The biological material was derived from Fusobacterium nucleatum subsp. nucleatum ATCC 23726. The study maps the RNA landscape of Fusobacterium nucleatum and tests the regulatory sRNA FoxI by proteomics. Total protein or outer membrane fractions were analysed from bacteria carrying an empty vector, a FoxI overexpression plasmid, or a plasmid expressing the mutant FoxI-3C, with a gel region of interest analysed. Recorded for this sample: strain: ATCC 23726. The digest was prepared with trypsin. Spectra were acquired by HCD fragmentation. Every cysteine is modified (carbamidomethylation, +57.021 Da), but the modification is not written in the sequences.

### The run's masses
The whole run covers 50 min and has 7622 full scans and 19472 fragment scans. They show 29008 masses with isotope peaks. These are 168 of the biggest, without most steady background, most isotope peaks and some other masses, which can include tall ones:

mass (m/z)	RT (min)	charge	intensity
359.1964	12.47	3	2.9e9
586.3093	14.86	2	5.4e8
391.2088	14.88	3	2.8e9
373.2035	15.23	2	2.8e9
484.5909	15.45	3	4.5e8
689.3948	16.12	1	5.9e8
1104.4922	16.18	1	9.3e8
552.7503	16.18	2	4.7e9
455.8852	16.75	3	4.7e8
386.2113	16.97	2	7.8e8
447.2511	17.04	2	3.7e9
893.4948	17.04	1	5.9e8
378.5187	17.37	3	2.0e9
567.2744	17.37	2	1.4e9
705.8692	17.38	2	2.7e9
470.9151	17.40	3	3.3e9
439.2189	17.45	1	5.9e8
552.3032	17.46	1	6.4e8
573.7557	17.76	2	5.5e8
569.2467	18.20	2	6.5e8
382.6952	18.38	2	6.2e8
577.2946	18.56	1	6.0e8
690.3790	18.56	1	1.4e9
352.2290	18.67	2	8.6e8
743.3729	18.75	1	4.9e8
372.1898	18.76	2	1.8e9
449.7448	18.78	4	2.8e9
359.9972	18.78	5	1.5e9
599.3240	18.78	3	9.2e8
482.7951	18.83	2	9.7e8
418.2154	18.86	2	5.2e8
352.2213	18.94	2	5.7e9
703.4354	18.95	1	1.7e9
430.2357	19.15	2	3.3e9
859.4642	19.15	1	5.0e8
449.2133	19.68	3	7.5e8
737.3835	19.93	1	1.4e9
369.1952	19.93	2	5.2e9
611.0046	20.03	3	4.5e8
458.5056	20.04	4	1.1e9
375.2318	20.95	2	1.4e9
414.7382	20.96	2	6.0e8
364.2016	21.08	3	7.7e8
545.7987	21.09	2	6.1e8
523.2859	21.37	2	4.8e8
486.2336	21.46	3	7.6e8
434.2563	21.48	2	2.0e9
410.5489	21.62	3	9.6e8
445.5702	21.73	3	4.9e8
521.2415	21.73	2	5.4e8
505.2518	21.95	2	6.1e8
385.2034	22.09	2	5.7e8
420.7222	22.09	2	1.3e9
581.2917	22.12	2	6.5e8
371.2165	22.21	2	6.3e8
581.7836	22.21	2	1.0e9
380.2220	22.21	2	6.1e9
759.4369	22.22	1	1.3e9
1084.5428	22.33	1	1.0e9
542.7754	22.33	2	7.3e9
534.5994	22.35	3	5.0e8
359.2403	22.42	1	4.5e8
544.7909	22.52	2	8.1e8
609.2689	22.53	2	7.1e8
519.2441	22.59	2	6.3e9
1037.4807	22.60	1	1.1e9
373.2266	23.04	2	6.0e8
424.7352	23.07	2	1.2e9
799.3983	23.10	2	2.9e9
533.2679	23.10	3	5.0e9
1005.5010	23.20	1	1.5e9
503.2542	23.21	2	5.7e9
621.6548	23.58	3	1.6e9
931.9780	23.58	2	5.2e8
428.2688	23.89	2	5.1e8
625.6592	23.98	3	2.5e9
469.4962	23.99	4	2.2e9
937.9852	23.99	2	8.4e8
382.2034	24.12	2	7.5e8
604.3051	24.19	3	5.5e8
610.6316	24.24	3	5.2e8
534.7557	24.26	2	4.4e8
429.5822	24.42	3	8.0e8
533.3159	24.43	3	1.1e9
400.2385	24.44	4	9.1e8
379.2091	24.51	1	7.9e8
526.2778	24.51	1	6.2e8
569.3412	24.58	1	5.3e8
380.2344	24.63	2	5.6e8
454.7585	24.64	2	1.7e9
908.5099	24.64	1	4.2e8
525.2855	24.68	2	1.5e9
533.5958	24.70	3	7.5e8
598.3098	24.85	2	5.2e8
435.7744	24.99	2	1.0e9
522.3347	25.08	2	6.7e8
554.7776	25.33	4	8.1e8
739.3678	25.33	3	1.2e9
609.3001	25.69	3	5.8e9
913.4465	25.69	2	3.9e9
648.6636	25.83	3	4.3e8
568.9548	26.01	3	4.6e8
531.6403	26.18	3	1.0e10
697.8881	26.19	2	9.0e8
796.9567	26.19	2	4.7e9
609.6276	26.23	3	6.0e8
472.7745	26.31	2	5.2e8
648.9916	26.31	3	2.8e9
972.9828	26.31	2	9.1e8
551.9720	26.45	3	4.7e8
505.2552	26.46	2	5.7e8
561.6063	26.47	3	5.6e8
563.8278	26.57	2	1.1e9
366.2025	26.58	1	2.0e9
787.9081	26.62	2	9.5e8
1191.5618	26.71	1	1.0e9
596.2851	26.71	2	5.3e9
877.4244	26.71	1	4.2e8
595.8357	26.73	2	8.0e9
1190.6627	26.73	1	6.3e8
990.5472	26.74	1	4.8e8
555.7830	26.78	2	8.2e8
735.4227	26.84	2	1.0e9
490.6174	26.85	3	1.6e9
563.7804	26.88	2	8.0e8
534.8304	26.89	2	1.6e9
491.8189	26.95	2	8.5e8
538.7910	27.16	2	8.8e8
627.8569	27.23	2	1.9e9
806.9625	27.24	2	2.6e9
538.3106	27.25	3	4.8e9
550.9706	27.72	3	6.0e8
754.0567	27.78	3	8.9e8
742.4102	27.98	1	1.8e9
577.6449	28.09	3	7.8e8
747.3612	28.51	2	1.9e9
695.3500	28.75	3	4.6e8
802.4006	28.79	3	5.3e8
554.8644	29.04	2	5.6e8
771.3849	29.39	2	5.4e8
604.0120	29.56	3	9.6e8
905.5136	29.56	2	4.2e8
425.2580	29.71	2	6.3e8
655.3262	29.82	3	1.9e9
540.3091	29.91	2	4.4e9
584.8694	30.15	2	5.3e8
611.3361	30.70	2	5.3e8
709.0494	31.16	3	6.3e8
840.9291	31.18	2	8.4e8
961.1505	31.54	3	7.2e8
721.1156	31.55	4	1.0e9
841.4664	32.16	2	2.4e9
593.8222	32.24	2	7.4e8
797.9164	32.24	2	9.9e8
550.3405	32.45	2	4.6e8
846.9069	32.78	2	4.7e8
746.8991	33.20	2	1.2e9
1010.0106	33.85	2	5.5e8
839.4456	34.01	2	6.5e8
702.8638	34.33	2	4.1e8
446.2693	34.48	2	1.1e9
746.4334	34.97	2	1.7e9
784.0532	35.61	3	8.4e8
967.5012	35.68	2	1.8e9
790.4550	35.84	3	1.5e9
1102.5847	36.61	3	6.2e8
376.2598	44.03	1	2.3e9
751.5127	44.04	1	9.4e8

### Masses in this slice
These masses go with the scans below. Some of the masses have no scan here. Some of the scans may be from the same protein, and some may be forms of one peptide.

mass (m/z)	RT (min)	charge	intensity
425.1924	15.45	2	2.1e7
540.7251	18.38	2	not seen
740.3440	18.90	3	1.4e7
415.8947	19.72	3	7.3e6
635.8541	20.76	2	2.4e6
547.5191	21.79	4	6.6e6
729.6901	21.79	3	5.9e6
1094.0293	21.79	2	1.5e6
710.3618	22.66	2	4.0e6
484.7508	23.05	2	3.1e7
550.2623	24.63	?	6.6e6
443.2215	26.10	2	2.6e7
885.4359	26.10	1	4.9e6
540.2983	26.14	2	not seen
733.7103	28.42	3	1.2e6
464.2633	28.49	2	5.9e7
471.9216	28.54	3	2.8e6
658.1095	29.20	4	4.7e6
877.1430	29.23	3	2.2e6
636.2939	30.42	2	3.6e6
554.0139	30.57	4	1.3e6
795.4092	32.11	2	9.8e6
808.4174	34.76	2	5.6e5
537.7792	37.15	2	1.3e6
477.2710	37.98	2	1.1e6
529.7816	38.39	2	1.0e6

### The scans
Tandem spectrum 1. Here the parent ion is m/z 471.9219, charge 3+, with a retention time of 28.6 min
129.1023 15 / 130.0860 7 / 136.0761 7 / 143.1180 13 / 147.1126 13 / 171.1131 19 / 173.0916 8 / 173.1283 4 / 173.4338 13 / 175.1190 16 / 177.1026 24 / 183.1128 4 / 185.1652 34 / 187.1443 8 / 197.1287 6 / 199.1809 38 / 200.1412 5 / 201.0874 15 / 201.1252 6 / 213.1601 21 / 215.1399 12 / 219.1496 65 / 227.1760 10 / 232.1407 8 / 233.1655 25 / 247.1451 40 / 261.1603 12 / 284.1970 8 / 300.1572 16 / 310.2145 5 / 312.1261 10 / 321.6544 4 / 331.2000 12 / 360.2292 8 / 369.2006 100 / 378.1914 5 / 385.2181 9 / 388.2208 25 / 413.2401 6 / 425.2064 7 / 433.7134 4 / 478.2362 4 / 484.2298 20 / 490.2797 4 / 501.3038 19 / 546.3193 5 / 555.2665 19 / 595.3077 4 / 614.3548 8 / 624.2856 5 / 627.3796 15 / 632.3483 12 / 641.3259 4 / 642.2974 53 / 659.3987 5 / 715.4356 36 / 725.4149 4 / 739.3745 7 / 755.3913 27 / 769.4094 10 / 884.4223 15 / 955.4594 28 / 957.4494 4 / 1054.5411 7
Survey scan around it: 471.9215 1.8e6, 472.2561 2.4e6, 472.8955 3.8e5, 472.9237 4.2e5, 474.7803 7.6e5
Matches:
#1 VFIVAEISAN[Deamidated]HGR 99%
Protein: Pseudaminic acid synthase (pseI, D5RFF8)
Fragment annotation:
175.1190 → y(1)
232.1407 → y(2)
369.2006 → y(3)
484.2298 → y(4)
555.2665 → y(5)
642.2974 → y(6)
321.6544 → y(6)(2+)
755.3913 → y(7)
378.1914 → y(7)(2+)
884.4223 → y(8)
955.4594 → y(9)
478.2362 → y(9)(2+)
1054.5411 → y(10)
247.1451 → b(2)
360.2292 → b(3)
624.2856 → y(6)-18
433.7134 → y(8)-18(2+)
219.1496 → a(2)
143.1180 → VA-28 internal
171.1131 → VA internal
173.0916 → AE-28 internal
173.1283 → IS-28 internal
183.1128 → IS-18 internal
185.1652 → IV-28 internal
201.0874 → AE internal
201.1252 → IS internal
213.1601 → IV internal
233.1655 → FI-28 internal
261.1603 → FI internal
284.1970 → IVA internal
300.1572 → VAE internal
413.2401 → IVAE internal

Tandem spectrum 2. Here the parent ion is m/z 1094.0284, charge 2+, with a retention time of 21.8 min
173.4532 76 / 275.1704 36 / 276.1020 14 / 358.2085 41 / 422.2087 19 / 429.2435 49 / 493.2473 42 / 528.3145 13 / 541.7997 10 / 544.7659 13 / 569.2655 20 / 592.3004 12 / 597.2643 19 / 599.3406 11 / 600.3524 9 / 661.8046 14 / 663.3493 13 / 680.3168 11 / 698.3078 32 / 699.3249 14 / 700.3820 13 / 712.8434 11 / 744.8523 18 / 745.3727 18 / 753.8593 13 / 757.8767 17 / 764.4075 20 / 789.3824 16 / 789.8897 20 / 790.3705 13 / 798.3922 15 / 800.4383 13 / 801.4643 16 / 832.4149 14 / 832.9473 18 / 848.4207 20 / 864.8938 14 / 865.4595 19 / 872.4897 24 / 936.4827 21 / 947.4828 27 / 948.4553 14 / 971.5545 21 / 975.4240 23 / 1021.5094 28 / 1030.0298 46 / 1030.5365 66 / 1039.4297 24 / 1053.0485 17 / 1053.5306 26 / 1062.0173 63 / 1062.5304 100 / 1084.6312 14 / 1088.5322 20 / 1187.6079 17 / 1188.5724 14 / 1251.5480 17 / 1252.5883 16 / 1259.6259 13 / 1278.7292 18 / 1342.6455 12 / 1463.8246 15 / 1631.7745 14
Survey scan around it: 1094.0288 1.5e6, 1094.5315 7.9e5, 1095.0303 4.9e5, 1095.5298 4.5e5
Matches:
#1 SGLSDHTM[Oxidation]GHLVATTAVAM[Oxidation]GAK 99%
Protein: Pseudaminic acid synthase (pseI, D5RFF8)
Fragment annotation:
275.1704 → y(3)
422.2087 → y(4)
493.2473 → y(5)
663.3493 → y(7)
764.4075 → y(8)
865.4595 → y(9)
936.4827 → y(10)
745.3727 → y(15)(2+)
597.2643 → b(6)
698.3078 → b(7)
1039.4297 → b(10)
661.8046 → b(13)(2+)
798.3922 → b(16)(2+)
358.2085 → y(4)-64
429.2435 → y(5)-64
528.3145 → y(6)-64
848.4207 → y(9)-17
872.4897 → y(10)-64
971.5545 → y(11)-64
975.4240 → b(10)-64
753.8593 → b(15)-18(2+)
789.3824 → b(16)-18(2+)
569.2655 → a(6)
276.1020 → AM[Oxidation]G internal
789.8897 → b(16)-18(2+)+i

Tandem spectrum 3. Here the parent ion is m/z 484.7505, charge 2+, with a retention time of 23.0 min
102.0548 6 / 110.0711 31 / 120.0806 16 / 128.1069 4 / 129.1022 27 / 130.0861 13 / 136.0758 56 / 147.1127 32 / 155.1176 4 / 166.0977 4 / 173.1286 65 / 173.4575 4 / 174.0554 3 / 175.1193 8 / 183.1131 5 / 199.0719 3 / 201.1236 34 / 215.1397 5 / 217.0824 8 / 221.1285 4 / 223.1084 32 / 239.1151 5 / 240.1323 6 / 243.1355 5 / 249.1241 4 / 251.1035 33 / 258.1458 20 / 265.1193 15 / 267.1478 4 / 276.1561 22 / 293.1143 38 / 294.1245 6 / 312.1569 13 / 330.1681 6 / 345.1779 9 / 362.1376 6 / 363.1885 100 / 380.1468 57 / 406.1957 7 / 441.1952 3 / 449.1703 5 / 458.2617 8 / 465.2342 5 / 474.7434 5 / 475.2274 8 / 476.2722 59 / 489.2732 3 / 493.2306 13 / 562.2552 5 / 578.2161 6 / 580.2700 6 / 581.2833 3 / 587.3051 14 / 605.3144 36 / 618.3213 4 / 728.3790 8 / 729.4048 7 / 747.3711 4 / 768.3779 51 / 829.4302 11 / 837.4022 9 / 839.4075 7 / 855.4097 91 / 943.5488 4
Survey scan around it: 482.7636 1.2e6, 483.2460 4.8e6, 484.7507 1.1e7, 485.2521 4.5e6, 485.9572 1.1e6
Matches:
#1 ISYEISEK 99%
Protein: Pseudaminic acid synthase (pseI, D5RFF8)
Fragment annotation:
147.1127 → y(1)
276.1561 → y(2)
363.1885 → y(3)
476.2722 → y(4)
605.3144 → y(5)
768.3779 → y(6)
855.4097 → y(7)
201.1236 → b(2)
493.2306 → b(4)
129.1022 → y(1)-18
130.0861 → y(1)-17
258.1458 → y(2)-18
345.1779 → y(3)-18
458.2617 → y(4)-18
587.3051 → y(5)-18
837.4022 → y(7)-18
183.1131 → b(2)-18
173.1286 → a(2)
465.2342 → a(4)
199.0719 → SE-18 internal
215.1397 → EI-28 internal
217.0824 → SE internal
223.1084 → SY-28 internal
243.1355 → EI internal
251.1035 → SY internal
265.1193 → YE-28 internal
293.1143 → YE internal
312.1569 → EIS-18 internal
330.1681 → EIS internal
362.1376 → SYE-18 internal
380.1468 → SYE internal
406.1957 → YEI internal
102.0548 → E immonium
136.0758 → Y immonium

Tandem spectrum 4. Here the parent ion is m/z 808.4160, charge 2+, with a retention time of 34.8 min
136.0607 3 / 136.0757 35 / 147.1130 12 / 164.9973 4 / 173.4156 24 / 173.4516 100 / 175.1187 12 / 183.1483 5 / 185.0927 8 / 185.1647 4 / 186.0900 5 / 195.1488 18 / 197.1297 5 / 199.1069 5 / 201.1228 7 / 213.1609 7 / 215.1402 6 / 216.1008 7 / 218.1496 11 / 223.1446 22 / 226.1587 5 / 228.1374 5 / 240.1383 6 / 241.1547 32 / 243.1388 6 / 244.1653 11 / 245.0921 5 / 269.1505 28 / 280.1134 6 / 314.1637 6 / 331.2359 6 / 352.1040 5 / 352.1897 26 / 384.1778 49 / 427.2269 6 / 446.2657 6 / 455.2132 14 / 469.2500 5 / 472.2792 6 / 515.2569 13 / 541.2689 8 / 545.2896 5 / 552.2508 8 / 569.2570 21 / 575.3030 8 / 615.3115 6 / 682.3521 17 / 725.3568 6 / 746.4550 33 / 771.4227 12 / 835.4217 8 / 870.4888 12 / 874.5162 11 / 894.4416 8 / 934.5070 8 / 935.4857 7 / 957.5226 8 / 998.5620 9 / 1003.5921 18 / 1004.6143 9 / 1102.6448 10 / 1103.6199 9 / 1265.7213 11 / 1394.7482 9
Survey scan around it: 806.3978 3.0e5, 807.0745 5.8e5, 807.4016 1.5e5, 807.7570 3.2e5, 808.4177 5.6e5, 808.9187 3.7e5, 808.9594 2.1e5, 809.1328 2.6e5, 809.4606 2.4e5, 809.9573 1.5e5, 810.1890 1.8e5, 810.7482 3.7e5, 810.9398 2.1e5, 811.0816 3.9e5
Matches:
#1 [Delta:H(2)C(2)]-LEDANLVM[Oxidation]IEDLAK 90%
Protein: Pseudaminic acid synthase (pseI, D5RFF8)
Fragment annotation:
147.1130 → y(1)
218.1496 → y(2)
331.2359 → y(3)
446.2657 → y(4)
575.3030 → y(5)
835.4217 → y(7)
934.5070 → y(8)
269.1505 → b(2)
384.1778 → b(3)
455.2132 → b(4)
569.2570 → b(5)
682.3521 → b(6)
201.1228 → y(2)-17
771.4227 → y(7)-64
241.1547 → a(2)

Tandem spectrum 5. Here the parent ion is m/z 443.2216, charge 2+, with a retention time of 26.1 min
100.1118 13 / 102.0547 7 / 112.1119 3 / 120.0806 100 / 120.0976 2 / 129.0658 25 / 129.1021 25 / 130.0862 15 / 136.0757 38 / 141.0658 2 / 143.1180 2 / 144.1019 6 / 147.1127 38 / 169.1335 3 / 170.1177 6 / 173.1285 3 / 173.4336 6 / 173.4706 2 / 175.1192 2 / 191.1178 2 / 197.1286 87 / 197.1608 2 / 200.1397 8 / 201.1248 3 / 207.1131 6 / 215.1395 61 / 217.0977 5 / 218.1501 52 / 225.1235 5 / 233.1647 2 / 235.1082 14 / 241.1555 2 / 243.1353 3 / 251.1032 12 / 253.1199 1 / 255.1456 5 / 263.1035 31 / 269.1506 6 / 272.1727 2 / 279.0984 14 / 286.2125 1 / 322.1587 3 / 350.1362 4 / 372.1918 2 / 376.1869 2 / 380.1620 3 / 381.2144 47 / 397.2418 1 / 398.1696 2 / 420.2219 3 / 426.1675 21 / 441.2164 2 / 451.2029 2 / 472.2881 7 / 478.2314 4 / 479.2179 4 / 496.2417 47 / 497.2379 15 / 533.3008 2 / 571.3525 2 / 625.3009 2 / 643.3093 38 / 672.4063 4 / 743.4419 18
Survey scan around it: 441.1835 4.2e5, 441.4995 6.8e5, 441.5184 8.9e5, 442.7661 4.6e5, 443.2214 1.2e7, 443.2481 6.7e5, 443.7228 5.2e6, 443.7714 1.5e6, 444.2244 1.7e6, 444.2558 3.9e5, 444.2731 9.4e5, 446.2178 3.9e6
Matches:
#1 EIFDYAK 99%
Protein: Pseudaminic acid synthase (pseI, D5RFF8)
Fragment annotation:
147.1127 → y(1)
218.1501 → y(2)
381.2144 → y(3)
496.2417 → y(4)
643.3093 → y(5)
322.1587 → y(5)(2+)
243.1353 → b(2)
129.1021 → y(1)-18
130.0862 → y(1)-17
200.1397 → y(2)-18
201.1248 → y(2)-17
478.2314 → y(4)-18
479.2179 → y(4)-17
625.3009 → y(5)-18
225.1235 → b(2)-18
372.1918 → b(3)-18
102.0547 → a(1)
215.1395 → a(2)
207.1131 → YA-28 internal
235.1082 → YA internal
251.1032 → DY-28 internal
263.1035 → FD internal
279.0984 → DY internal
350.1362 → DYA internal
376.1869 → IFD internal
426.1675 → FDY internal
120.0806 → F immonium
136.0757 → Y immonium

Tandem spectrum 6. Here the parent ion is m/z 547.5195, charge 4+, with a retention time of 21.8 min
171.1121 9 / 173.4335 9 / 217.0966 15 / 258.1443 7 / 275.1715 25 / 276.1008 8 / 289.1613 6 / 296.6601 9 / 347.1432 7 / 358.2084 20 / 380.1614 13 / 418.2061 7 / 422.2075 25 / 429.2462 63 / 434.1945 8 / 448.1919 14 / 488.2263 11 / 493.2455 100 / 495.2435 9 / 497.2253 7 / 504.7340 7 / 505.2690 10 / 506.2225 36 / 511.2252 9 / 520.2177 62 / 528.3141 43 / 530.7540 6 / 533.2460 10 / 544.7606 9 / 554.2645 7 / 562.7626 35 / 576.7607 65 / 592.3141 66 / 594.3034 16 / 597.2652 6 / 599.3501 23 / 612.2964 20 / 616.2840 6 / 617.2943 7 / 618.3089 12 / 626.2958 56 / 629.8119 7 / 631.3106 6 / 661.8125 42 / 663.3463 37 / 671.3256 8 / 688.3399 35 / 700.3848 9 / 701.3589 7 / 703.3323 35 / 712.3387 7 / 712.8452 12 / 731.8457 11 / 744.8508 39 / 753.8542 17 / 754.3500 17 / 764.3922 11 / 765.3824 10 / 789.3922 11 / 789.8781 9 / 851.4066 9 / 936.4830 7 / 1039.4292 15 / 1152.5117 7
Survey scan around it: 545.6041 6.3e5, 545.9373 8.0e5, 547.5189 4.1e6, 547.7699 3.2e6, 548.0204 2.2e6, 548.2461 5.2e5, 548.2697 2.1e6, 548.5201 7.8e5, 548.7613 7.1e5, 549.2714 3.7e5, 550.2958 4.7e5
The same neutral mass as scan 2, at another charge and at about the same time. Shared peaks include that scan's b(10), b(13)(2+), y(3), y(4), y(5), y(7), y(8) and y(10).
Matches:
#1 SGLSDHTM[Oxidation]GHLVATTAVAM[Oxidation]GAK 99%
Protein: Pseudaminic acid synthase (pseI, D5RFF8)
Fragment annotation:
275.1715 → y(3)
422.2075 → y(4)
493.2455 → y(5)
592.3141 → y(6)
296.6601 → y(6)(2+)
663.3463 → y(7)
764.3922 → y(8)
936.4830 → y(10)
258.1443 → b(3)
597.2652 → b(6)
1039.4292 → b(10)
520.2177 → b(10)(2+)
347.1432 → b(10)(3+)
1152.5117 → b(11)
576.7607 → b(11)(2+)
626.2958 → b(12)(2+)
661.8125 → b(13)(2+)
712.3387 → b(14)(2+)
358.2084 → y(4)-64
429.2462 → y(5)-64
528.3141 → y(6)-64
599.3501 → y(7)-64
617.2943 → b(12)-18(2+)
703.3323 → b(14)-18(2+)
753.8542 → b(15)-18(2+)
171.1121 → GL internal
276.1008 → AM[Oxidation]G internal
754.3500 → b(15)-18(2+)+i

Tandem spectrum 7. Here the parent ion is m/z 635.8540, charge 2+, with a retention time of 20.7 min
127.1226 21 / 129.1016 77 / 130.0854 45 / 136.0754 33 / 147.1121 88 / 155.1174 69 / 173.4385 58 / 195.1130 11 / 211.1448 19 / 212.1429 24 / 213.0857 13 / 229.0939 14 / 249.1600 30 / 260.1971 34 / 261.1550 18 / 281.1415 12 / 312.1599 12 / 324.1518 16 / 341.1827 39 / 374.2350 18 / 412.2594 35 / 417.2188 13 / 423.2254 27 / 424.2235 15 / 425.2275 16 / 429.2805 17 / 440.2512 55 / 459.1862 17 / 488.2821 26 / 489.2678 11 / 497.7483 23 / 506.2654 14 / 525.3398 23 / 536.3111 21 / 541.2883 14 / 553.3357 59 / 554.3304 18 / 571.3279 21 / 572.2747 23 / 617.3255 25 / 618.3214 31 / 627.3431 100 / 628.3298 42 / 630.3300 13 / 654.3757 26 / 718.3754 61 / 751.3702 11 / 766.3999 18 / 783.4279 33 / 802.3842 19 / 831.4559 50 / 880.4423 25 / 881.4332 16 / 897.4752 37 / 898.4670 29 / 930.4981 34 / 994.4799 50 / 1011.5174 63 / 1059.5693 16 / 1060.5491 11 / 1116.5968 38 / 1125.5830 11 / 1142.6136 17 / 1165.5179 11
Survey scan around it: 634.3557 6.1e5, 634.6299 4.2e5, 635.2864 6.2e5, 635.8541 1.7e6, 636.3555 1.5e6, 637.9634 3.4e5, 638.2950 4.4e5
Matches:
#1 [Delta:H(2)C(2)]-KGEVITENNIK 90%
Protein: Pseudaminic acid synthase (pseI, D5RFF8)
Fragment annotation:
147.1121 → y(1)
260.1971 → y(2)
374.2350 → y(3)
488.2821 → y(4)
617.3255 → y(5)
718.3754 → y(6)
831.4559 → y(7)
1059.5693 → y(9)
1116.5968 → y(10)
155.1174 → b(1)
212.1429 → b(2)
341.1827 → b(3)
440.2512 → b(4)
553.3357 → b(5)
654.3757 → b(6)
783.4279 → b(7)
897.4752 → b(8)
1011.5174 → b(9)
506.2654 → b(9)(2+)
129.1016 → y(1)-18
130.0854 → y(1)-17
195.1130 → b(2)-17
324.1518 → b(3)-17
423.2254 → b(4)-17
536.3111 → b(5)-17
766.3999 → b(7)-17
880.4423 → b(8)-17
994.4799 → b(9)-17
497.7483 → b(9)-17(2+)
127.1226 → a(1)
412.2594 → a(4)
525.3398 → a(5)
627.3431 → precursor-17(2+)
229.0939 → NN internal
459.1862 → TENN internal

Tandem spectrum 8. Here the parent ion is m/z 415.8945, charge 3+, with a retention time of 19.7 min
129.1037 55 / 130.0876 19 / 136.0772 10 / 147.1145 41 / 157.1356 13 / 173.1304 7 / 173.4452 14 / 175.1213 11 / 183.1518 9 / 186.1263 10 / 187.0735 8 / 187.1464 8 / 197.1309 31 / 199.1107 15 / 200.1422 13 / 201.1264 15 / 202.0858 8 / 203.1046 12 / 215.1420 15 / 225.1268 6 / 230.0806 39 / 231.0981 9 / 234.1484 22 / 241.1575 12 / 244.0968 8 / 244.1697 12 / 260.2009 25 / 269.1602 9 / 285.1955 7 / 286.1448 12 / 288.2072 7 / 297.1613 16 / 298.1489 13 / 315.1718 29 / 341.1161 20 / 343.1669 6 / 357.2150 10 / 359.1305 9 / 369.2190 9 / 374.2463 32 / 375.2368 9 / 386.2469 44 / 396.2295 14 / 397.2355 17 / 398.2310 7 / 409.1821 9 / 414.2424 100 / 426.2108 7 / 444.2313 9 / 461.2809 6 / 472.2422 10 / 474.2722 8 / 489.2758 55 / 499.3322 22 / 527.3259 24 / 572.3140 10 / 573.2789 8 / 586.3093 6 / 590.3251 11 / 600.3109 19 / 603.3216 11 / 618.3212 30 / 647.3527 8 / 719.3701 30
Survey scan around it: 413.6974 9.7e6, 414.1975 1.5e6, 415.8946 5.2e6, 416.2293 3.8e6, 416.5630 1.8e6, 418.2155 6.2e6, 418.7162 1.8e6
Matches:
#1 KGEVITEN[Deamidated]NIK 90%
#2 KGEVITENN[Deamidated]IK 5%
The doubt is over which residue is modified.
Protein: Pseudaminic acid synthase (pseI, D5RFF8)
Fragment annotation (best match):
147.1145 → y(1)
260.2009 → y(2)
374.2463 → y(3)
489.2758 → y(4)
618.3212 → y(5)
719.3701 → y(6)
186.1263 → b(2)
315.1718 → b(3)
414.2424 → b(4)
527.3259 → b(5)
129.1037 → y(1)-18
130.0876 → y(1)-17
357.2150 → y(3)-17
600.3109 → y(5)-18
297.1613 → b(3)-18
298.1489 → b(3)-17
396.2295 → b(4)-18
199.1107 → b(4)-17(2+)
386.2469 → a(4)
499.3322 → a(5)
187.0735 → GE internal
187.1464 → IT-28 internal
197.1309 → IT-18 internal
202.0858 → N[Deamidated]N-28 internal
215.1420 → IT internal
230.0806 → N[Deamidated]N internal
286.1448 → GEV internal
343.1669 → N[Deamidated]NI internal

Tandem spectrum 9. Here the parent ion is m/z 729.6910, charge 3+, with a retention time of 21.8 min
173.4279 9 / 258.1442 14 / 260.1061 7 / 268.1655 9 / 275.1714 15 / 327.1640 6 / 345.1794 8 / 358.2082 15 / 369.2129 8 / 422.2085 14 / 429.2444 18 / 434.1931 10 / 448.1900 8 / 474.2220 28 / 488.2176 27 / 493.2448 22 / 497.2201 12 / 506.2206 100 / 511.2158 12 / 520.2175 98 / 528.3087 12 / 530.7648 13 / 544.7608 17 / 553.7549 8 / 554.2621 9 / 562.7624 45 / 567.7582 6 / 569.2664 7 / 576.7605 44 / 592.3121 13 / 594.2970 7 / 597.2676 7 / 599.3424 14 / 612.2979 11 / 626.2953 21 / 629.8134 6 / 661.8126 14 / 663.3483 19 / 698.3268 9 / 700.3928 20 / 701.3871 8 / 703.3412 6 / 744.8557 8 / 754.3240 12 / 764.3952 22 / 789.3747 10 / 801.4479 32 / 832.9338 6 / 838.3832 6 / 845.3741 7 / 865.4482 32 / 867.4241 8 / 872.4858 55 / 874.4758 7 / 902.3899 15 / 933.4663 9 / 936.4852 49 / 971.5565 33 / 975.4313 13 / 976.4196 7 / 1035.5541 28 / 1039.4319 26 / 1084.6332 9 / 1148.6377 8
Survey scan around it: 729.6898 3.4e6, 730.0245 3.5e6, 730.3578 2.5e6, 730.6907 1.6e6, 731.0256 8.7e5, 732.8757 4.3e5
Same neutral mass as scan 6, in a different charge state and at about the same time. Shared peaks include scan 6's b(13)(2+), y(3), y(4), y(5), y(6), y(7), y(8) and y(10).
Matches:
#1 SGLSDHTM[Oxidation]GHLVATTAVAM[Oxidation]GAK 99%
Protein: Pseudaminic acid synthase (pseI, D5RFF8)
Fragment annotation:
275.1714 → y(3)
422.2085 → y(4)
493.2448 → y(5)
592.3121 → y(6)
663.3483 → y(7)
764.3952 → y(8)
865.4482 → y(9)
936.4852 → y(10)
1035.5541 → y(11)
1148.6377 → y(12)
258.1442 → b(3)
345.1794 → b(4)
597.2676 → b(6)
1039.4319 → b(10)
520.2175 → b(10)(2+)
576.7605 → b(11)(2+)
626.2953 → b(12)(2+)
661.8126 → b(13)(2+)
358.2082 → y(4)-64
429.2444 → y(5)-64
801.4479 → y(9)-64
872.4858 → y(10)-64
971.5565 → y(11)-64
1084.6332 → y(12)-64
327.1640 → b(4)-18
975.4313 → b(10)-64
511.2158 → b(10)-18(2+)
567.7582 → b(11)-18(2+)
789.3747 → b(16)-18(2+)
569.2664 → a(6)

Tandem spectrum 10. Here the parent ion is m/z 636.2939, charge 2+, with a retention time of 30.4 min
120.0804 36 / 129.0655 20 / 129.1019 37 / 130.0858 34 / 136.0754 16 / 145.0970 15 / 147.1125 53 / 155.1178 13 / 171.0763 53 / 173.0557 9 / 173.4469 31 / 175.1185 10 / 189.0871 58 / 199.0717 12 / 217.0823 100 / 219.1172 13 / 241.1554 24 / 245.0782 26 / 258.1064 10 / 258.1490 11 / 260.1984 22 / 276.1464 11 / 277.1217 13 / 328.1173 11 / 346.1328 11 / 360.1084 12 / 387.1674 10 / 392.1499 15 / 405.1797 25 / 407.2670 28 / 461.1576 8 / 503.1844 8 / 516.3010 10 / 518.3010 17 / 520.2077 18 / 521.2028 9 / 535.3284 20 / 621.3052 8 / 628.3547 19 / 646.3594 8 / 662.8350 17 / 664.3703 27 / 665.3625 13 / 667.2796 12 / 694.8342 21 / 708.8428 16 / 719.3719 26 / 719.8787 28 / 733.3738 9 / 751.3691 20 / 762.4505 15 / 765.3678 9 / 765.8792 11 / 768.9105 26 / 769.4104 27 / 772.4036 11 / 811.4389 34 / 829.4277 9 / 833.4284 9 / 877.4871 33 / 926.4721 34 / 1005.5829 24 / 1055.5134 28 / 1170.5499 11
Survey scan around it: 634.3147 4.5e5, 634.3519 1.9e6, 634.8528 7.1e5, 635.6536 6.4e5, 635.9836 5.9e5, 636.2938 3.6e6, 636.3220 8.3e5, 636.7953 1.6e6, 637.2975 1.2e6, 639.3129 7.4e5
Matches:
#1 TDEDFEQFIK 99%
Protein: Glutaconate CoA-transferase subunit A (gctA, D5RC25)
Fragment annotation:
147.1125 → y(1)
260.1984 → y(2)
407.2670 → y(3)
535.3284 → y(4)
664.3703 → y(5)
811.4389 → y(6)
926.4721 → y(7)
1055.5134 → y(8)
1170.5499 → y(9)
217.0823 → b(2)
346.1328 → b(3)
461.1576 → b(4)
129.1019 → y(1)-18
130.0858 → y(1)-17
518.3010 → y(4)-17
646.3594 → y(5)-18
199.0717 → b(2)-18
328.1173 → b(3)-18
189.0871 → a(2)
245.0782 → DE internal
277.1217 → FE internal
360.1084 → DED internal
387.1674 → FEQ-18 internal
392.1499 → EDF internal
405.1797 → FEQ internal
520.2077 → DFEQ internal
120.0804 → F immonium

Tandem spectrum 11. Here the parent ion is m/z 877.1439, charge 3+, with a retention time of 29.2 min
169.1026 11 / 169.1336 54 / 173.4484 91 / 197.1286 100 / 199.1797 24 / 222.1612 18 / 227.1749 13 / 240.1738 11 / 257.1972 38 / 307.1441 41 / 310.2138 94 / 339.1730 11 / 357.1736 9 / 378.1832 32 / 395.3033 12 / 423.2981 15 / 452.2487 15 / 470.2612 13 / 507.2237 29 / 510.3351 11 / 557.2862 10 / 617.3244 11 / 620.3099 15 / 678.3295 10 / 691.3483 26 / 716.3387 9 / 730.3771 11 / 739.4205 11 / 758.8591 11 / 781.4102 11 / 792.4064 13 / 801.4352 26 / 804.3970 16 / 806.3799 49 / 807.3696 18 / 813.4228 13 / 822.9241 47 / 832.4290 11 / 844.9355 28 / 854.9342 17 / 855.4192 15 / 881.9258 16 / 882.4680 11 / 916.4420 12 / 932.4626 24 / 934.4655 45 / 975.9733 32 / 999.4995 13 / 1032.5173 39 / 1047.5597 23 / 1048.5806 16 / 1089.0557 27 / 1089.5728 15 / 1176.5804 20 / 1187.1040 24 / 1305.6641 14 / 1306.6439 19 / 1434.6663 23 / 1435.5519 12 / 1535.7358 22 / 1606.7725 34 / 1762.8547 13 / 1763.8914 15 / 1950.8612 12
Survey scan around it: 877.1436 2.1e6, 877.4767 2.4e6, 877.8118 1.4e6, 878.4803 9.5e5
Matches:
#1 KKPVIISTGVATEEEIKDAIEACK 99%
Protein: Pseudaminic acid synthase (pseI, D5RFF8)
Fragment annotation:
307.1441 → y(2)
378.1832 → y(3)
507.2237 → y(4)
620.3099 → y(5)
691.3483 → y(6)
806.3799 → y(7)
934.4655 → y(8)
1047.5597 → y(9)
1176.5804 → y(10)
1434.6663 → y(12)
1535.7358 → y(13)
1606.7725 → y(14)
1762.8547 → y(16)
881.9258 → y(16)(2+)
932.4626 → y(17)(2+)
975.9733 → y(18)(2+)
1032.5173 → y(19)(2+)
1089.0557 → y(20)(2+)
1187.1040 → y(22)(2+)
257.1972 → b(2)
916.4420 → y(8)-18
240.1738 → b(2)-17
310.2138 → PVI internal
423.2981 → PVII internal

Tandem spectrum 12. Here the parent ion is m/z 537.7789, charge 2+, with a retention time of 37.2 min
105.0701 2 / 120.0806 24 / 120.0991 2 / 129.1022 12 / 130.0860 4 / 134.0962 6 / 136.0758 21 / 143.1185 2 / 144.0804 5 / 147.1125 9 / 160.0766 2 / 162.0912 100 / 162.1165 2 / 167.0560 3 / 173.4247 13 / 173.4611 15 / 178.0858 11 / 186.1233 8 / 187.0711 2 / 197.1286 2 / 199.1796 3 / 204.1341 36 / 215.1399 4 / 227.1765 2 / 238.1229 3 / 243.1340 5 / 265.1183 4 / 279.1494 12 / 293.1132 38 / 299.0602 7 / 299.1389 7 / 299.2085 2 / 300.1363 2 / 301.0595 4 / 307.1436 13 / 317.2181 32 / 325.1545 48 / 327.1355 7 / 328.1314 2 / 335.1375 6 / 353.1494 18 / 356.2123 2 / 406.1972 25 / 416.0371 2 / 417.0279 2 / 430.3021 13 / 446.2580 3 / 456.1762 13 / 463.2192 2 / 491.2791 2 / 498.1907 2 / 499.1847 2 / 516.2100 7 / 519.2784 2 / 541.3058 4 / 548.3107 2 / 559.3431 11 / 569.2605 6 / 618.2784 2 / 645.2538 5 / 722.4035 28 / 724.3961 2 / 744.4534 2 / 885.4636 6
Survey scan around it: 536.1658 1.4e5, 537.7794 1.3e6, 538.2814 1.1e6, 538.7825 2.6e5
Matches:
#1 [Acetyl]-FYYEIIGK 85%
Protein: Pseudaminic acid synthase (pseI, D5RFF8)
Fragment annotation:
147.1125 → y(1)
204.1341 → y(2)
317.2181 → y(3)
430.3021 → y(4)
559.3431 → y(5)
722.4035 → y(6)
885.4636 → y(7)
353.1494 → b(2)
516.2100 → b(3)
645.2538 → b(4)
129.1022 → y(1)-18
130.0860 → y(1)-17
186.1233 → y(2)-18
299.2085 → y(3)-18
335.1375 → b(2)-18
162.0912 → a(1)
325.1545 → a(2)
199.1796 → II-28 internal
215.1399 → EI-28 internal
227.1765 → II internal
243.1340 → EI internal
265.1183 → YE-28 internal
293.1132 → YE internal
299.1389 → YY-28 internal
327.1355 → YY internal
406.1972 → YEI internal
456.1762 → YYE internal
519.2784 → YEII internal
569.2605 → YYEI internal
120.0806 → F immonium
136.0758 → Y immonium

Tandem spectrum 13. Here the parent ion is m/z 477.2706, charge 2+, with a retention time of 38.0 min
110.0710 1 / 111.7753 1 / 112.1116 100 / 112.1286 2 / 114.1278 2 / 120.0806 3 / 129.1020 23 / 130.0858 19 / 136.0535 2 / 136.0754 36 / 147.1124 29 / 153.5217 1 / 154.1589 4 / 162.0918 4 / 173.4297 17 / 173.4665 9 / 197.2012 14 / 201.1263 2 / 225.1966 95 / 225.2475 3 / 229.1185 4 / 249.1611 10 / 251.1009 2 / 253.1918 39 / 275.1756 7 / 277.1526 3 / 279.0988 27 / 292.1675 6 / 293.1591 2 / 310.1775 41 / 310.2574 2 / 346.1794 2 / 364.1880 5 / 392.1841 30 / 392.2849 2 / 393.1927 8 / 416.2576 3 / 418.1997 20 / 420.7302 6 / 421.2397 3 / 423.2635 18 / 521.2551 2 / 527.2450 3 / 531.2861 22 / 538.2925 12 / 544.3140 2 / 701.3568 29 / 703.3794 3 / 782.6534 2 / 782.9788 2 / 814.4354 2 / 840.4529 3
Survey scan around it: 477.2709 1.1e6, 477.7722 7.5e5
Matches:
#1 [Delta:H(2)C(2)]-ILYDLYK 85%
Protein: Pseudaminic acid synthase (pseI, D5RFF8)
Fragment annotation:
147.1124 → y(1)
310.1775 → y(2)
423.2635 → y(3)
538.2925 → y(4)
701.3568 → y(5)
814.4354 → y(6)
253.1918 → b(2)
416.2576 → b(3)
531.2861 → b(4)
129.1020 → y(1)-18
130.0858 → y(1)-17
292.1675 → y(2)-18
112.1116 → a(1)
225.1966 → a(2)
201.1263 → DL-28 internal
229.1185 → DL internal
279.0988 → YD internal
392.1841 → LYD internal
136.0754 → Y immonium

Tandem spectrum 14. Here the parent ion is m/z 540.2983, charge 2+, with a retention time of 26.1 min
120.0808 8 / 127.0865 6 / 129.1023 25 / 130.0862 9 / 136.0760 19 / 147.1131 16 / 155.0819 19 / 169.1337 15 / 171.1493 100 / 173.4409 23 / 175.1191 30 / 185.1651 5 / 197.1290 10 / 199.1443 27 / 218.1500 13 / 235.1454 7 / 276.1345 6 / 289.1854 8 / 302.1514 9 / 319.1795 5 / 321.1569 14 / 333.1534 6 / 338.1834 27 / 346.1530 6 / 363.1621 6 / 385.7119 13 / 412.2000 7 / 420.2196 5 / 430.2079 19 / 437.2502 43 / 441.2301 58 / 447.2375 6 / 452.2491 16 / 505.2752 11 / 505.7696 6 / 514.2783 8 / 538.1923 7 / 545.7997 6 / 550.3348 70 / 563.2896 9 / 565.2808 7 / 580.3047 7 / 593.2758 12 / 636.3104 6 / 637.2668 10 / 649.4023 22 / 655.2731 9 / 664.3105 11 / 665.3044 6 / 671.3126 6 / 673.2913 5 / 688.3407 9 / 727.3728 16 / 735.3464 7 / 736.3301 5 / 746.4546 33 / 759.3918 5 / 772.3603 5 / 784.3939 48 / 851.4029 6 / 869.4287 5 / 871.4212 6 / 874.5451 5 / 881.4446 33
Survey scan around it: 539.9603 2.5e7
Matches:
#1 VVPGFQYAAK 99%
Protein: Glutaconate CoA-transferase subunit A (gctA, D5RC25)
Fragment annotation:
147.1131 → y(1)
218.1500 → y(2)
289.1854 → y(3)
452.2491 → y(4)
580.3047 → y(5)
727.3728 → y(6)
784.3939 → y(7)
881.4446 → y(8)
441.2301 → y(8)(2+)
199.1443 → b(2)
129.1023 → y(1)-18
130.0862 → y(1)-17
563.2896 → y(5)-17
171.1493 → a(2)
302.1514 → PGF internal
333.1534 → GFQ internal
363.1621 → QYA internal
430.2079 → PGFQ internal
664.3105 → PGFQYA internal
120.0808 → F immonium
136.0760 → Y immonium

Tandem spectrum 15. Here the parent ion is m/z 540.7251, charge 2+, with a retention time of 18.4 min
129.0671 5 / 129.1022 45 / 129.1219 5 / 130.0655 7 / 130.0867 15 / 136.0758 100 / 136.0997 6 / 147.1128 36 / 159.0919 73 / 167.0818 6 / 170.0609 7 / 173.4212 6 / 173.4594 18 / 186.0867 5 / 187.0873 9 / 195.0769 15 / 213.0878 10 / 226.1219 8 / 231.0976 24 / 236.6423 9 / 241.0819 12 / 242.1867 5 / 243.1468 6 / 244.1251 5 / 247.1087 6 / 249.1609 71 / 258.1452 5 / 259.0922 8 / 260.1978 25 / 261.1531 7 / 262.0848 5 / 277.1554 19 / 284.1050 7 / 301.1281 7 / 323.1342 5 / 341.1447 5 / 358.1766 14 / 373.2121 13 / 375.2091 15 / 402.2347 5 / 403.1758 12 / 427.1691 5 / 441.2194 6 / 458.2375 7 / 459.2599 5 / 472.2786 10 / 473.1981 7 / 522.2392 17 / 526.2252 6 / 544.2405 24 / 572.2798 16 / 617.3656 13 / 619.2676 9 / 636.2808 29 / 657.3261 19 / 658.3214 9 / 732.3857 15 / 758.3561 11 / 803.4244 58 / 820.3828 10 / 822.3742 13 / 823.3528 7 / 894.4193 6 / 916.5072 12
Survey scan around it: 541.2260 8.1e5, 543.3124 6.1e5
Matches:
#1 EEWNM[Oxidation]NNK 99%
Protein: Pseudaminic acid synthase (pseI, D5RFF8)
Fragment annotation:
147.1128 → y(1)
261.1531 → y(2)
522.2392 → y(4)
636.2808 → y(5)
259.0922 → b(2)
129.1022 → y(1)-18
130.0867 → y(1)-17
243.1468 → y(2)-18
244.1251 → y(2)-17
358.1766 → y(3)-17
458.2375 → y(4)-64
572.2798 → y(5)-64
758.3561 → y(6)-64
403.1758 → y(6)-17(2+)
241.0819 → b(2)-18
427.1691 → b(3)-18
231.0976 → a(2)
159.0919 → W immonium
Further peaks fit a co-eluting peptide: YLADNKDIK, charge 2, m/z 540.29; its peaks: y(2) 260.1978, b(2) 277.1554, y(5) 617.3656, y(6) 732.3857, y(7) 803.4244, b(7) 820.3828, y(8) 916.5072

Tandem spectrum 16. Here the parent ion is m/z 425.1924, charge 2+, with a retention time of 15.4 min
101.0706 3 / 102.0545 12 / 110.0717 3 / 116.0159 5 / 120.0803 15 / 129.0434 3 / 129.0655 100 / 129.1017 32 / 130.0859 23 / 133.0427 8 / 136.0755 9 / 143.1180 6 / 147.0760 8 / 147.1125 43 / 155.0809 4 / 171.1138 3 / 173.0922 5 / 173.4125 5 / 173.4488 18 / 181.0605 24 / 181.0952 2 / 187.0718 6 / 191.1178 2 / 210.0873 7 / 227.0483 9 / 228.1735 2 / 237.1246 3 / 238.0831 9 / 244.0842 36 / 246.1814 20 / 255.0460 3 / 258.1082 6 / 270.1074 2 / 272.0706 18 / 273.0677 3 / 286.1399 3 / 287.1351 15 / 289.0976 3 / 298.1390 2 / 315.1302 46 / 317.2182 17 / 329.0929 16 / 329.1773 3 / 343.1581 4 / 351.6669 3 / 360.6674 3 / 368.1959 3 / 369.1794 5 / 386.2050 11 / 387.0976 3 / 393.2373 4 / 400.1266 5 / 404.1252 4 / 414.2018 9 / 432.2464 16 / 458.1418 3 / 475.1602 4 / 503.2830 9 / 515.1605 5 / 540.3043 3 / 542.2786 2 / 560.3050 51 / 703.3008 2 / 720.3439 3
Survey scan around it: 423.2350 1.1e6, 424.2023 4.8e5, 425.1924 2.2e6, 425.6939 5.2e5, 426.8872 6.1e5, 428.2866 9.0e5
Matches:
#1 ECGADAVK 99%
Protein: Pseudaminic acid synthase (pseI, D5RFF8)
Fragment annotation:
147.1125 → y(1)
246.1814 → y(2)
317.2182 → y(3)
432.2464 → y(4)
503.2830 → y(5)
560.3050 → y(6)
360.6674 → y(7)(2+)
129.1017 → y(1)-18
130.0859 → y(1)-17
703.3008 → y(7)-17
351.6669 → y(7)-18(2+)
272.0706 → b(2)-18
329.0929 → b(3)-18
400.1266 → b(4)-18
515.1605 → b(5)-18
102.0545 → a(1)
258.1082 → ADA internal
286.1399 → DAV internal
289.0976 → CGA internal
315.1302 → GADA internal
404.1252 → CGAD internal
133.0427 → C(cam) immonium

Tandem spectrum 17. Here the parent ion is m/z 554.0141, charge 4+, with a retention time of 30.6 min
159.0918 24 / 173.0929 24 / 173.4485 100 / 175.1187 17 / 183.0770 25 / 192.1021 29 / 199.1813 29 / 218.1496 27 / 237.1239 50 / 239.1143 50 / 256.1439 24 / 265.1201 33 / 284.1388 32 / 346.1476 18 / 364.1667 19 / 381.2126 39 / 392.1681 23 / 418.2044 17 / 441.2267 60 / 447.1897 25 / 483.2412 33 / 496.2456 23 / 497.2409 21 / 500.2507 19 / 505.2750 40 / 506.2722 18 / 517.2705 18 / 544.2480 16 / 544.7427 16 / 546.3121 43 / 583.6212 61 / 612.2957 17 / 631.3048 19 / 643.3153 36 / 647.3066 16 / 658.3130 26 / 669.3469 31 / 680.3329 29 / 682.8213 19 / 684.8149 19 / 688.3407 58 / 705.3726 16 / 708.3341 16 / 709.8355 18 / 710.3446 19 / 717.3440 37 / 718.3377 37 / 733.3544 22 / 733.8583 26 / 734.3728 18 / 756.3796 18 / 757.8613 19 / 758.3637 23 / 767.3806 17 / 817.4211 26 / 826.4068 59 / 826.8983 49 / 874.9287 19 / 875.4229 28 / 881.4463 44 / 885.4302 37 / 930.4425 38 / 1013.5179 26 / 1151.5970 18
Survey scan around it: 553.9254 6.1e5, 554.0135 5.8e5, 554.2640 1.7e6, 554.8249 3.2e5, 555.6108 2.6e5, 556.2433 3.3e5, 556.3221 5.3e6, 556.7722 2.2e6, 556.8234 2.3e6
Against scan 5, this peptide measures about 1327.60 Da heavier. The peaks in common include that scan's y(2), y(3), y(4) and y(5).
Matches:
#1 EAYTPWEWHKEIFDYAK 99%
Protein: Pseudaminic acid synthase (pseI, D5RFF8)
Fragment annotation:
218.1496 → y(2)
381.2126 → y(3)
496.2456 → y(4)
643.3153 → y(5)
756.3796 → y(6)
885.4302 → y(7)
1013.5179 → y(8)
733.3544 → y(11)(2+)
826.4068 → y(12)(2+)
874.9287 → y(13)(2+)
583.6212 → y(13)(3+)
183.0770 → b(2)-18
447.1897 → b(4)-18
544.2480 → b(5)-18
173.0929 → a(2)
159.0918 → W immonium
733.8583 → y(11)(2+)+i
875.4229 → y(13)(2+)+i

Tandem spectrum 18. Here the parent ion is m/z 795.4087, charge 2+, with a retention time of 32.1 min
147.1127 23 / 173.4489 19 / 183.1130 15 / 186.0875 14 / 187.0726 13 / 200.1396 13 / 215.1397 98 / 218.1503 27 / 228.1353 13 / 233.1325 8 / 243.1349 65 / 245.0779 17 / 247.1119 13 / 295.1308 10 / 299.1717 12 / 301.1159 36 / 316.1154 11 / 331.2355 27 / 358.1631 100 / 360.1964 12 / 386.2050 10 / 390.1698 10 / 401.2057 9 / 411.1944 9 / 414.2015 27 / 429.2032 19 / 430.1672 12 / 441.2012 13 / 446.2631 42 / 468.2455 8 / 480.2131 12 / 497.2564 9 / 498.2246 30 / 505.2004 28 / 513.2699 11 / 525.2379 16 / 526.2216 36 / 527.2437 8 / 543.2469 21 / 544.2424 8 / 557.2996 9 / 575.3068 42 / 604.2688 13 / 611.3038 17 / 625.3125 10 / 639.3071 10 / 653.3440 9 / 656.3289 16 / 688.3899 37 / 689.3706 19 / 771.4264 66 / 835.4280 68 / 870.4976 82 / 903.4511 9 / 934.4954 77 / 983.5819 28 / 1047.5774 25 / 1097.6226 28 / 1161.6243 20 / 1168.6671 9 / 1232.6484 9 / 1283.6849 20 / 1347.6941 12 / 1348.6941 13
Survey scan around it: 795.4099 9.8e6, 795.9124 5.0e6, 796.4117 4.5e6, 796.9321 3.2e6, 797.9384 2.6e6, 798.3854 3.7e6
Against scan 4, the neutral mass is about 26.01 Da lighter. The peaks in common include that scan's y(1), y(2), y(3), y(4), y(5), y(7) and y(8). Moved by the same mass: scan 4's b(2) to 243.1349, b(3) to 358.1631, b(4) to 429.2032, b(5) to 543.2469, b(6) to 656.3289.
Matches:
#1 LEDANLVM[Oxidation]IEDLAK 99%
Protein: Pseudaminic acid synthase (pseI, D5RFF8)
Fragment annotation:
147.1127 → y(1)
218.1503 → y(2)
331.2355 → y(3)
446.2631 → y(4)
575.3068 → y(5)
688.3899 → y(6)
835.4280 → y(7)
934.4954 → y(8)
1047.5774 → y(9)
1161.6243 → y(10)
1347.6941 → y(12)
243.1349 → b(2)
358.1631 → b(3)
429.2032 → b(4)
543.2469 → b(5)
656.3289 → b(6)
200.1396 → y(2)-18
557.2996 → y(5)-18
771.4264 → y(7)-64
870.4976 → y(8)-64
983.5819 → y(9)-64
1097.6226 → y(10)-64
1168.6671 → y(11)-64
1283.6849 → y(12)-64
525.2379 → b(5)-18
526.2216 → b(5)-17
639.3071 → b(6)-17
215.1397 → a(2)
401.2057 → a(4)
186.0875 → AN internal
187.0726 → DA internal
228.1353 → NL internal
245.0779 → ED internal
247.1119 → VM[Oxidation] internal
299.1717 → ANL internal
301.1159 → DAN internal
316.1154 → EDA internal
360.1964 → LVM[Oxidation] internal
390.1698 → M[Oxidation]IE internal
414.2015 → DANL internal
505.2004 → M[Oxidation]IED internal
1348.6941 → y(12)+i

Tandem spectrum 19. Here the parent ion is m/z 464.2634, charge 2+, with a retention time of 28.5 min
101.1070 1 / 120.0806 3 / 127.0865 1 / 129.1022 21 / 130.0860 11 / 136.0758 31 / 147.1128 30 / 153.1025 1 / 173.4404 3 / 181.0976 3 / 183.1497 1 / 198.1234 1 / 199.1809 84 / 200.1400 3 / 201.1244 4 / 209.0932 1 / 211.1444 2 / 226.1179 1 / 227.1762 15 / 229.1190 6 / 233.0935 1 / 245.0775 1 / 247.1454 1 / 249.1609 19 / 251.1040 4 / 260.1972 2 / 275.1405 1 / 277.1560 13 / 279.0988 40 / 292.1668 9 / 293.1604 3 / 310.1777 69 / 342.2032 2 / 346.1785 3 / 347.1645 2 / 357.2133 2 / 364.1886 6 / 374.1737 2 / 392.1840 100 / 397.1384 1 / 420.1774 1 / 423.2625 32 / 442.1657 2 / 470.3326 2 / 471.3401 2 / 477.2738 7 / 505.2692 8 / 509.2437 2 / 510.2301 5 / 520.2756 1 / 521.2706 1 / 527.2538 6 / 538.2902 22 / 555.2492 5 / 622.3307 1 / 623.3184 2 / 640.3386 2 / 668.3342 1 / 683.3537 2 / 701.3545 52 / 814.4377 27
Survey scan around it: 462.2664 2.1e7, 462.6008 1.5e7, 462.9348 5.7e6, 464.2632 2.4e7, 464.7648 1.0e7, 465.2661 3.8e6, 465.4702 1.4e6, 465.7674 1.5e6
Against scan 13, the neutral mass is about 26.01 Da lighter. Shared peaks include that scan's y(1), y(2), y(3), y(4), y(5) and y(6). Moved by the same mass: scan 13's b(2) to 227.1762, b(4) to 505.2692.
Matches:
#1 ILYDLYK 99%
Protein: Pseudaminic acid synthase (pseI, D5RFF8)
Fragment annotation:
147.1128 → y(1)
310.1777 → y(2)
423.2625 → y(3)
538.2902 → y(4)
701.3545 → y(5)
814.4377 → y(6)
227.1762 → b(2)
505.2692 → b(4)
129.1022 → y(1)-18
130.0860 → y(1)-17
292.1668 → y(2)-18
520.2756 → y(4)-18
199.1809 → a(2)
477.2738 → a(4)
201.1244 → DL-28 internal
229.1190 → DL internal
249.1609 → LY-28 internal
251.1040 → YD-28 internal
277.1560 → LY internal
279.0988 → YD internal
392.1840 → LYD internal
555.2492 → YDLY internal
101.1070 → K immonium
136.0758 → Y immonium

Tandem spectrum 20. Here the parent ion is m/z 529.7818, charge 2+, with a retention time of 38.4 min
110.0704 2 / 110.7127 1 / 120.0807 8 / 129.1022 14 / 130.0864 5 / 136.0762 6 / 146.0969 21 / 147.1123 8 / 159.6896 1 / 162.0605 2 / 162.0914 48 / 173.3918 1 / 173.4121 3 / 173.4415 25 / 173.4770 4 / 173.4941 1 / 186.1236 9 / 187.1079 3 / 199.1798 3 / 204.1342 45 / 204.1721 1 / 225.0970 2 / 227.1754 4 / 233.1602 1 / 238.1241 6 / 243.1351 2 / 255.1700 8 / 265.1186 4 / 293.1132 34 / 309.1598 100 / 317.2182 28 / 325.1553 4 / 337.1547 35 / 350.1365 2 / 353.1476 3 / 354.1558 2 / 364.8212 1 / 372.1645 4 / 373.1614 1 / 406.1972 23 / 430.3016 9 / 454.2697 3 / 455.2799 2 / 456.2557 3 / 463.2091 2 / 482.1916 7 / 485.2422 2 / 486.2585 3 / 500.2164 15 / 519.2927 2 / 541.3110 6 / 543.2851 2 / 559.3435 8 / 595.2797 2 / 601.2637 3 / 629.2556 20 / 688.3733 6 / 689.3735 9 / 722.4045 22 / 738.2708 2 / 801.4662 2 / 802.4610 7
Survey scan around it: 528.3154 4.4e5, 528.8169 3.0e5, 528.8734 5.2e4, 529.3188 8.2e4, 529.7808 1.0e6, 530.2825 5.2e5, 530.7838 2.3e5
Compared with scan 12, the neutral mass is about 15.99 Da lighter. Shared peaks include scan 12's y(1), y(2), y(3), y(4), y(5) and y(6). Shifted by that mass: scan 12's b(2) to 337.1547, b(3) to 500.2164, b(4) to 629.2556.
Matches:
#1 [Delta:H(2)C(2)]-FYYEIIGK 90%
Protein: Pseudaminic acid synthase (pseI, D5RFF8)
Fragment annotation:
147.1123 → y(1)
204.1342 → y(2)
317.2182 → y(3)
430.3016 → y(4)
559.3435 → y(5)
722.4045 → y(6)
337.1547 → b(2)
500.2164 → b(3)
629.2556 → b(4)
129.1022 → y(1)-18
130.0864 → y(1)-17
186.1236 → y(2)-18
187.1079 → y(2)-17
146.0969 → a(1)
309.1598 → a(2)
601.2637 → a(4)
199.1798 → II-28 internal
227.1754 → II internal
243.1351 → EI internal
265.1186 → YE-28 internal
293.1132 → YE internal
406.1972 → YEI internal
120.0807 → F immonium
136.0762 → Y immonium

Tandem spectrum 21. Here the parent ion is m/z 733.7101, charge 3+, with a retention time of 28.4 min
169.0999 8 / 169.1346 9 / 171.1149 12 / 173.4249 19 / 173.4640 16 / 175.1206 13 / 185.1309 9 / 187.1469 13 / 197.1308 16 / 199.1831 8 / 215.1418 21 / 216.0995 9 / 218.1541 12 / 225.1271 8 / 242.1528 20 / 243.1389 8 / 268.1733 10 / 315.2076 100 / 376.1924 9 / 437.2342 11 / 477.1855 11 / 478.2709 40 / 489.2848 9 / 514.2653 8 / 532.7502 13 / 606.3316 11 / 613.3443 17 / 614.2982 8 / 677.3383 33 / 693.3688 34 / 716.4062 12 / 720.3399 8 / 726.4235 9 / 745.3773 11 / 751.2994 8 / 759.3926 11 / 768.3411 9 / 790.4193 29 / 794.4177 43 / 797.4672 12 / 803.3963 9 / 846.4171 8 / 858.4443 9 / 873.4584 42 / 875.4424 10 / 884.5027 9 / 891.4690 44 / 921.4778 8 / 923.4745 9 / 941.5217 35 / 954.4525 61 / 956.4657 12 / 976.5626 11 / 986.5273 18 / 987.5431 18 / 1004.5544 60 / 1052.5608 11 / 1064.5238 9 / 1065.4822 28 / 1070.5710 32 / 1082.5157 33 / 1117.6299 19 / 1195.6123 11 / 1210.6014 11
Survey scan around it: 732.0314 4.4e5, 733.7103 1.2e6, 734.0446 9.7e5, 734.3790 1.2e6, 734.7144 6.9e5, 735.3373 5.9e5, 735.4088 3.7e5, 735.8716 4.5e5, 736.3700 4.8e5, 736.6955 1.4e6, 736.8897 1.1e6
Matches:
#1 KVGNYDITLLQCTSQYPAK 99%
Protein: Pseudaminic acid synthase (pseI, D5RFF8)
Fragment annotation:
218.1541 → y(2)
315.2076 → y(3)
478.2709 → y(4)
606.3316 → y(5)
693.3688 → y(6)
794.4177 → y(7)
954.4525 → y(8)
1082.5157 → y(9)
1195.6123 → y(10)
677.3383 → b(6)
790.4193 → b(7)
891.4690 → b(8)
1004.5544 → b(9)
1117.6299 → b(10)
1065.4822 → y(9)-17
532.7502 → y(9)-18(2+)
268.1733 → b(3)-17
873.4584 → b(8)-18
437.2342 → b(8)-18(2+)
986.5273 → b(9)-18
987.5431 → b(9)-17
745.3773 → b(13)-17(2+)
976.5626 → a(9)
169.0999 → PA internal
187.1469 → IT-28 internal
197.1308 → IT-18 internal
215.1418 → IT internal
216.0995 → SQ internal
242.1528 → LQ internal
477.1855 → QCTS internal

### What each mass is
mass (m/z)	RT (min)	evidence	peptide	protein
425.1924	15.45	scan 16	ECGADAVK	pseI
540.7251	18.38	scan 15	EEWNM[Oxidation]NNK	pseI
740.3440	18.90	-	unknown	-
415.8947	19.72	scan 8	KGEVITEN[Deamidated]NIK (site uncertain)	pseI
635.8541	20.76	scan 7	[Delta:H(2)C(2)]-KGEVITENNIK	pseI
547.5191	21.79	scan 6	SGLSDHTM[Oxidation]GHLVATTAVAM[Oxidation]GAK	pseI
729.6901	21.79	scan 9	SGLSDHTM[Oxidation]GHLVATTAVAM[Oxidation]GAK	pseI
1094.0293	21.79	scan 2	SGLSDHTM[Oxidation]GHLVATTAVAM[Oxidation]GAK	pseI
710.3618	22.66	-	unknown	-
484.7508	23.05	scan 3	ISYEISEK	pseI
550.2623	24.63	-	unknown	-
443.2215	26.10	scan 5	EIFDYAK	pseI
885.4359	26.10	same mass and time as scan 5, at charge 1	EIFDYAK	pseI
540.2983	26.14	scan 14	VVPGFQYAAK	gctA
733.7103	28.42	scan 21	KVGNYDITLLQCTSQYPAK	pseI
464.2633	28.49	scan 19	ILYDLYK	pseI
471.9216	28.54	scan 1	VFIVAEISAN[Deamidated]HGR	pseI
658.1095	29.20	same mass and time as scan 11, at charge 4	KKPVIISTGVATEEEIKDAIEACK	pseI
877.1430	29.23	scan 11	KKPVIISTGVATEEEIKDAIEACK	pseI
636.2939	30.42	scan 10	TDEDFEQFIK	gctA
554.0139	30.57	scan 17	EAYTPWEWHKEIFDYAK	pseI
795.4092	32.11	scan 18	LEDANLVM[Oxidation]IEDLAK	pseI
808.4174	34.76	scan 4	[Delta:H(2)C(2)]-LEDANLVM[Oxidation]IEDLAK	pseI
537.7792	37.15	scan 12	[Acetyl]-FYYEIIGK	pseI
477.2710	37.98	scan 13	[Delta:H(2)C(2)]-ILYDLYK	pseI
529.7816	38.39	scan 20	[Delta:H(2)C(2)]-FYYEIIGK	pseI

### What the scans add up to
- Scans 1, 2, 3, 4, 5, 6, 7, 8, 9, 11, 12, 13, 15, 16, 17, 18, 19, 20 and 21: 13 peptides of Pseudaminic acid synthase (pseI, D5RFF8). These scans cover residues 163-183, 197-204, 234-257, 304-360, 366-387, 430-437, 456-466 and 478-485 of its 508 residues.
- Scans 10 and 14: 2 peptides of Glutaconate CoA-transferase subunit A (gctA, D5RC25). These scans cover residues 271-280 and 306-315 of its 321 residues.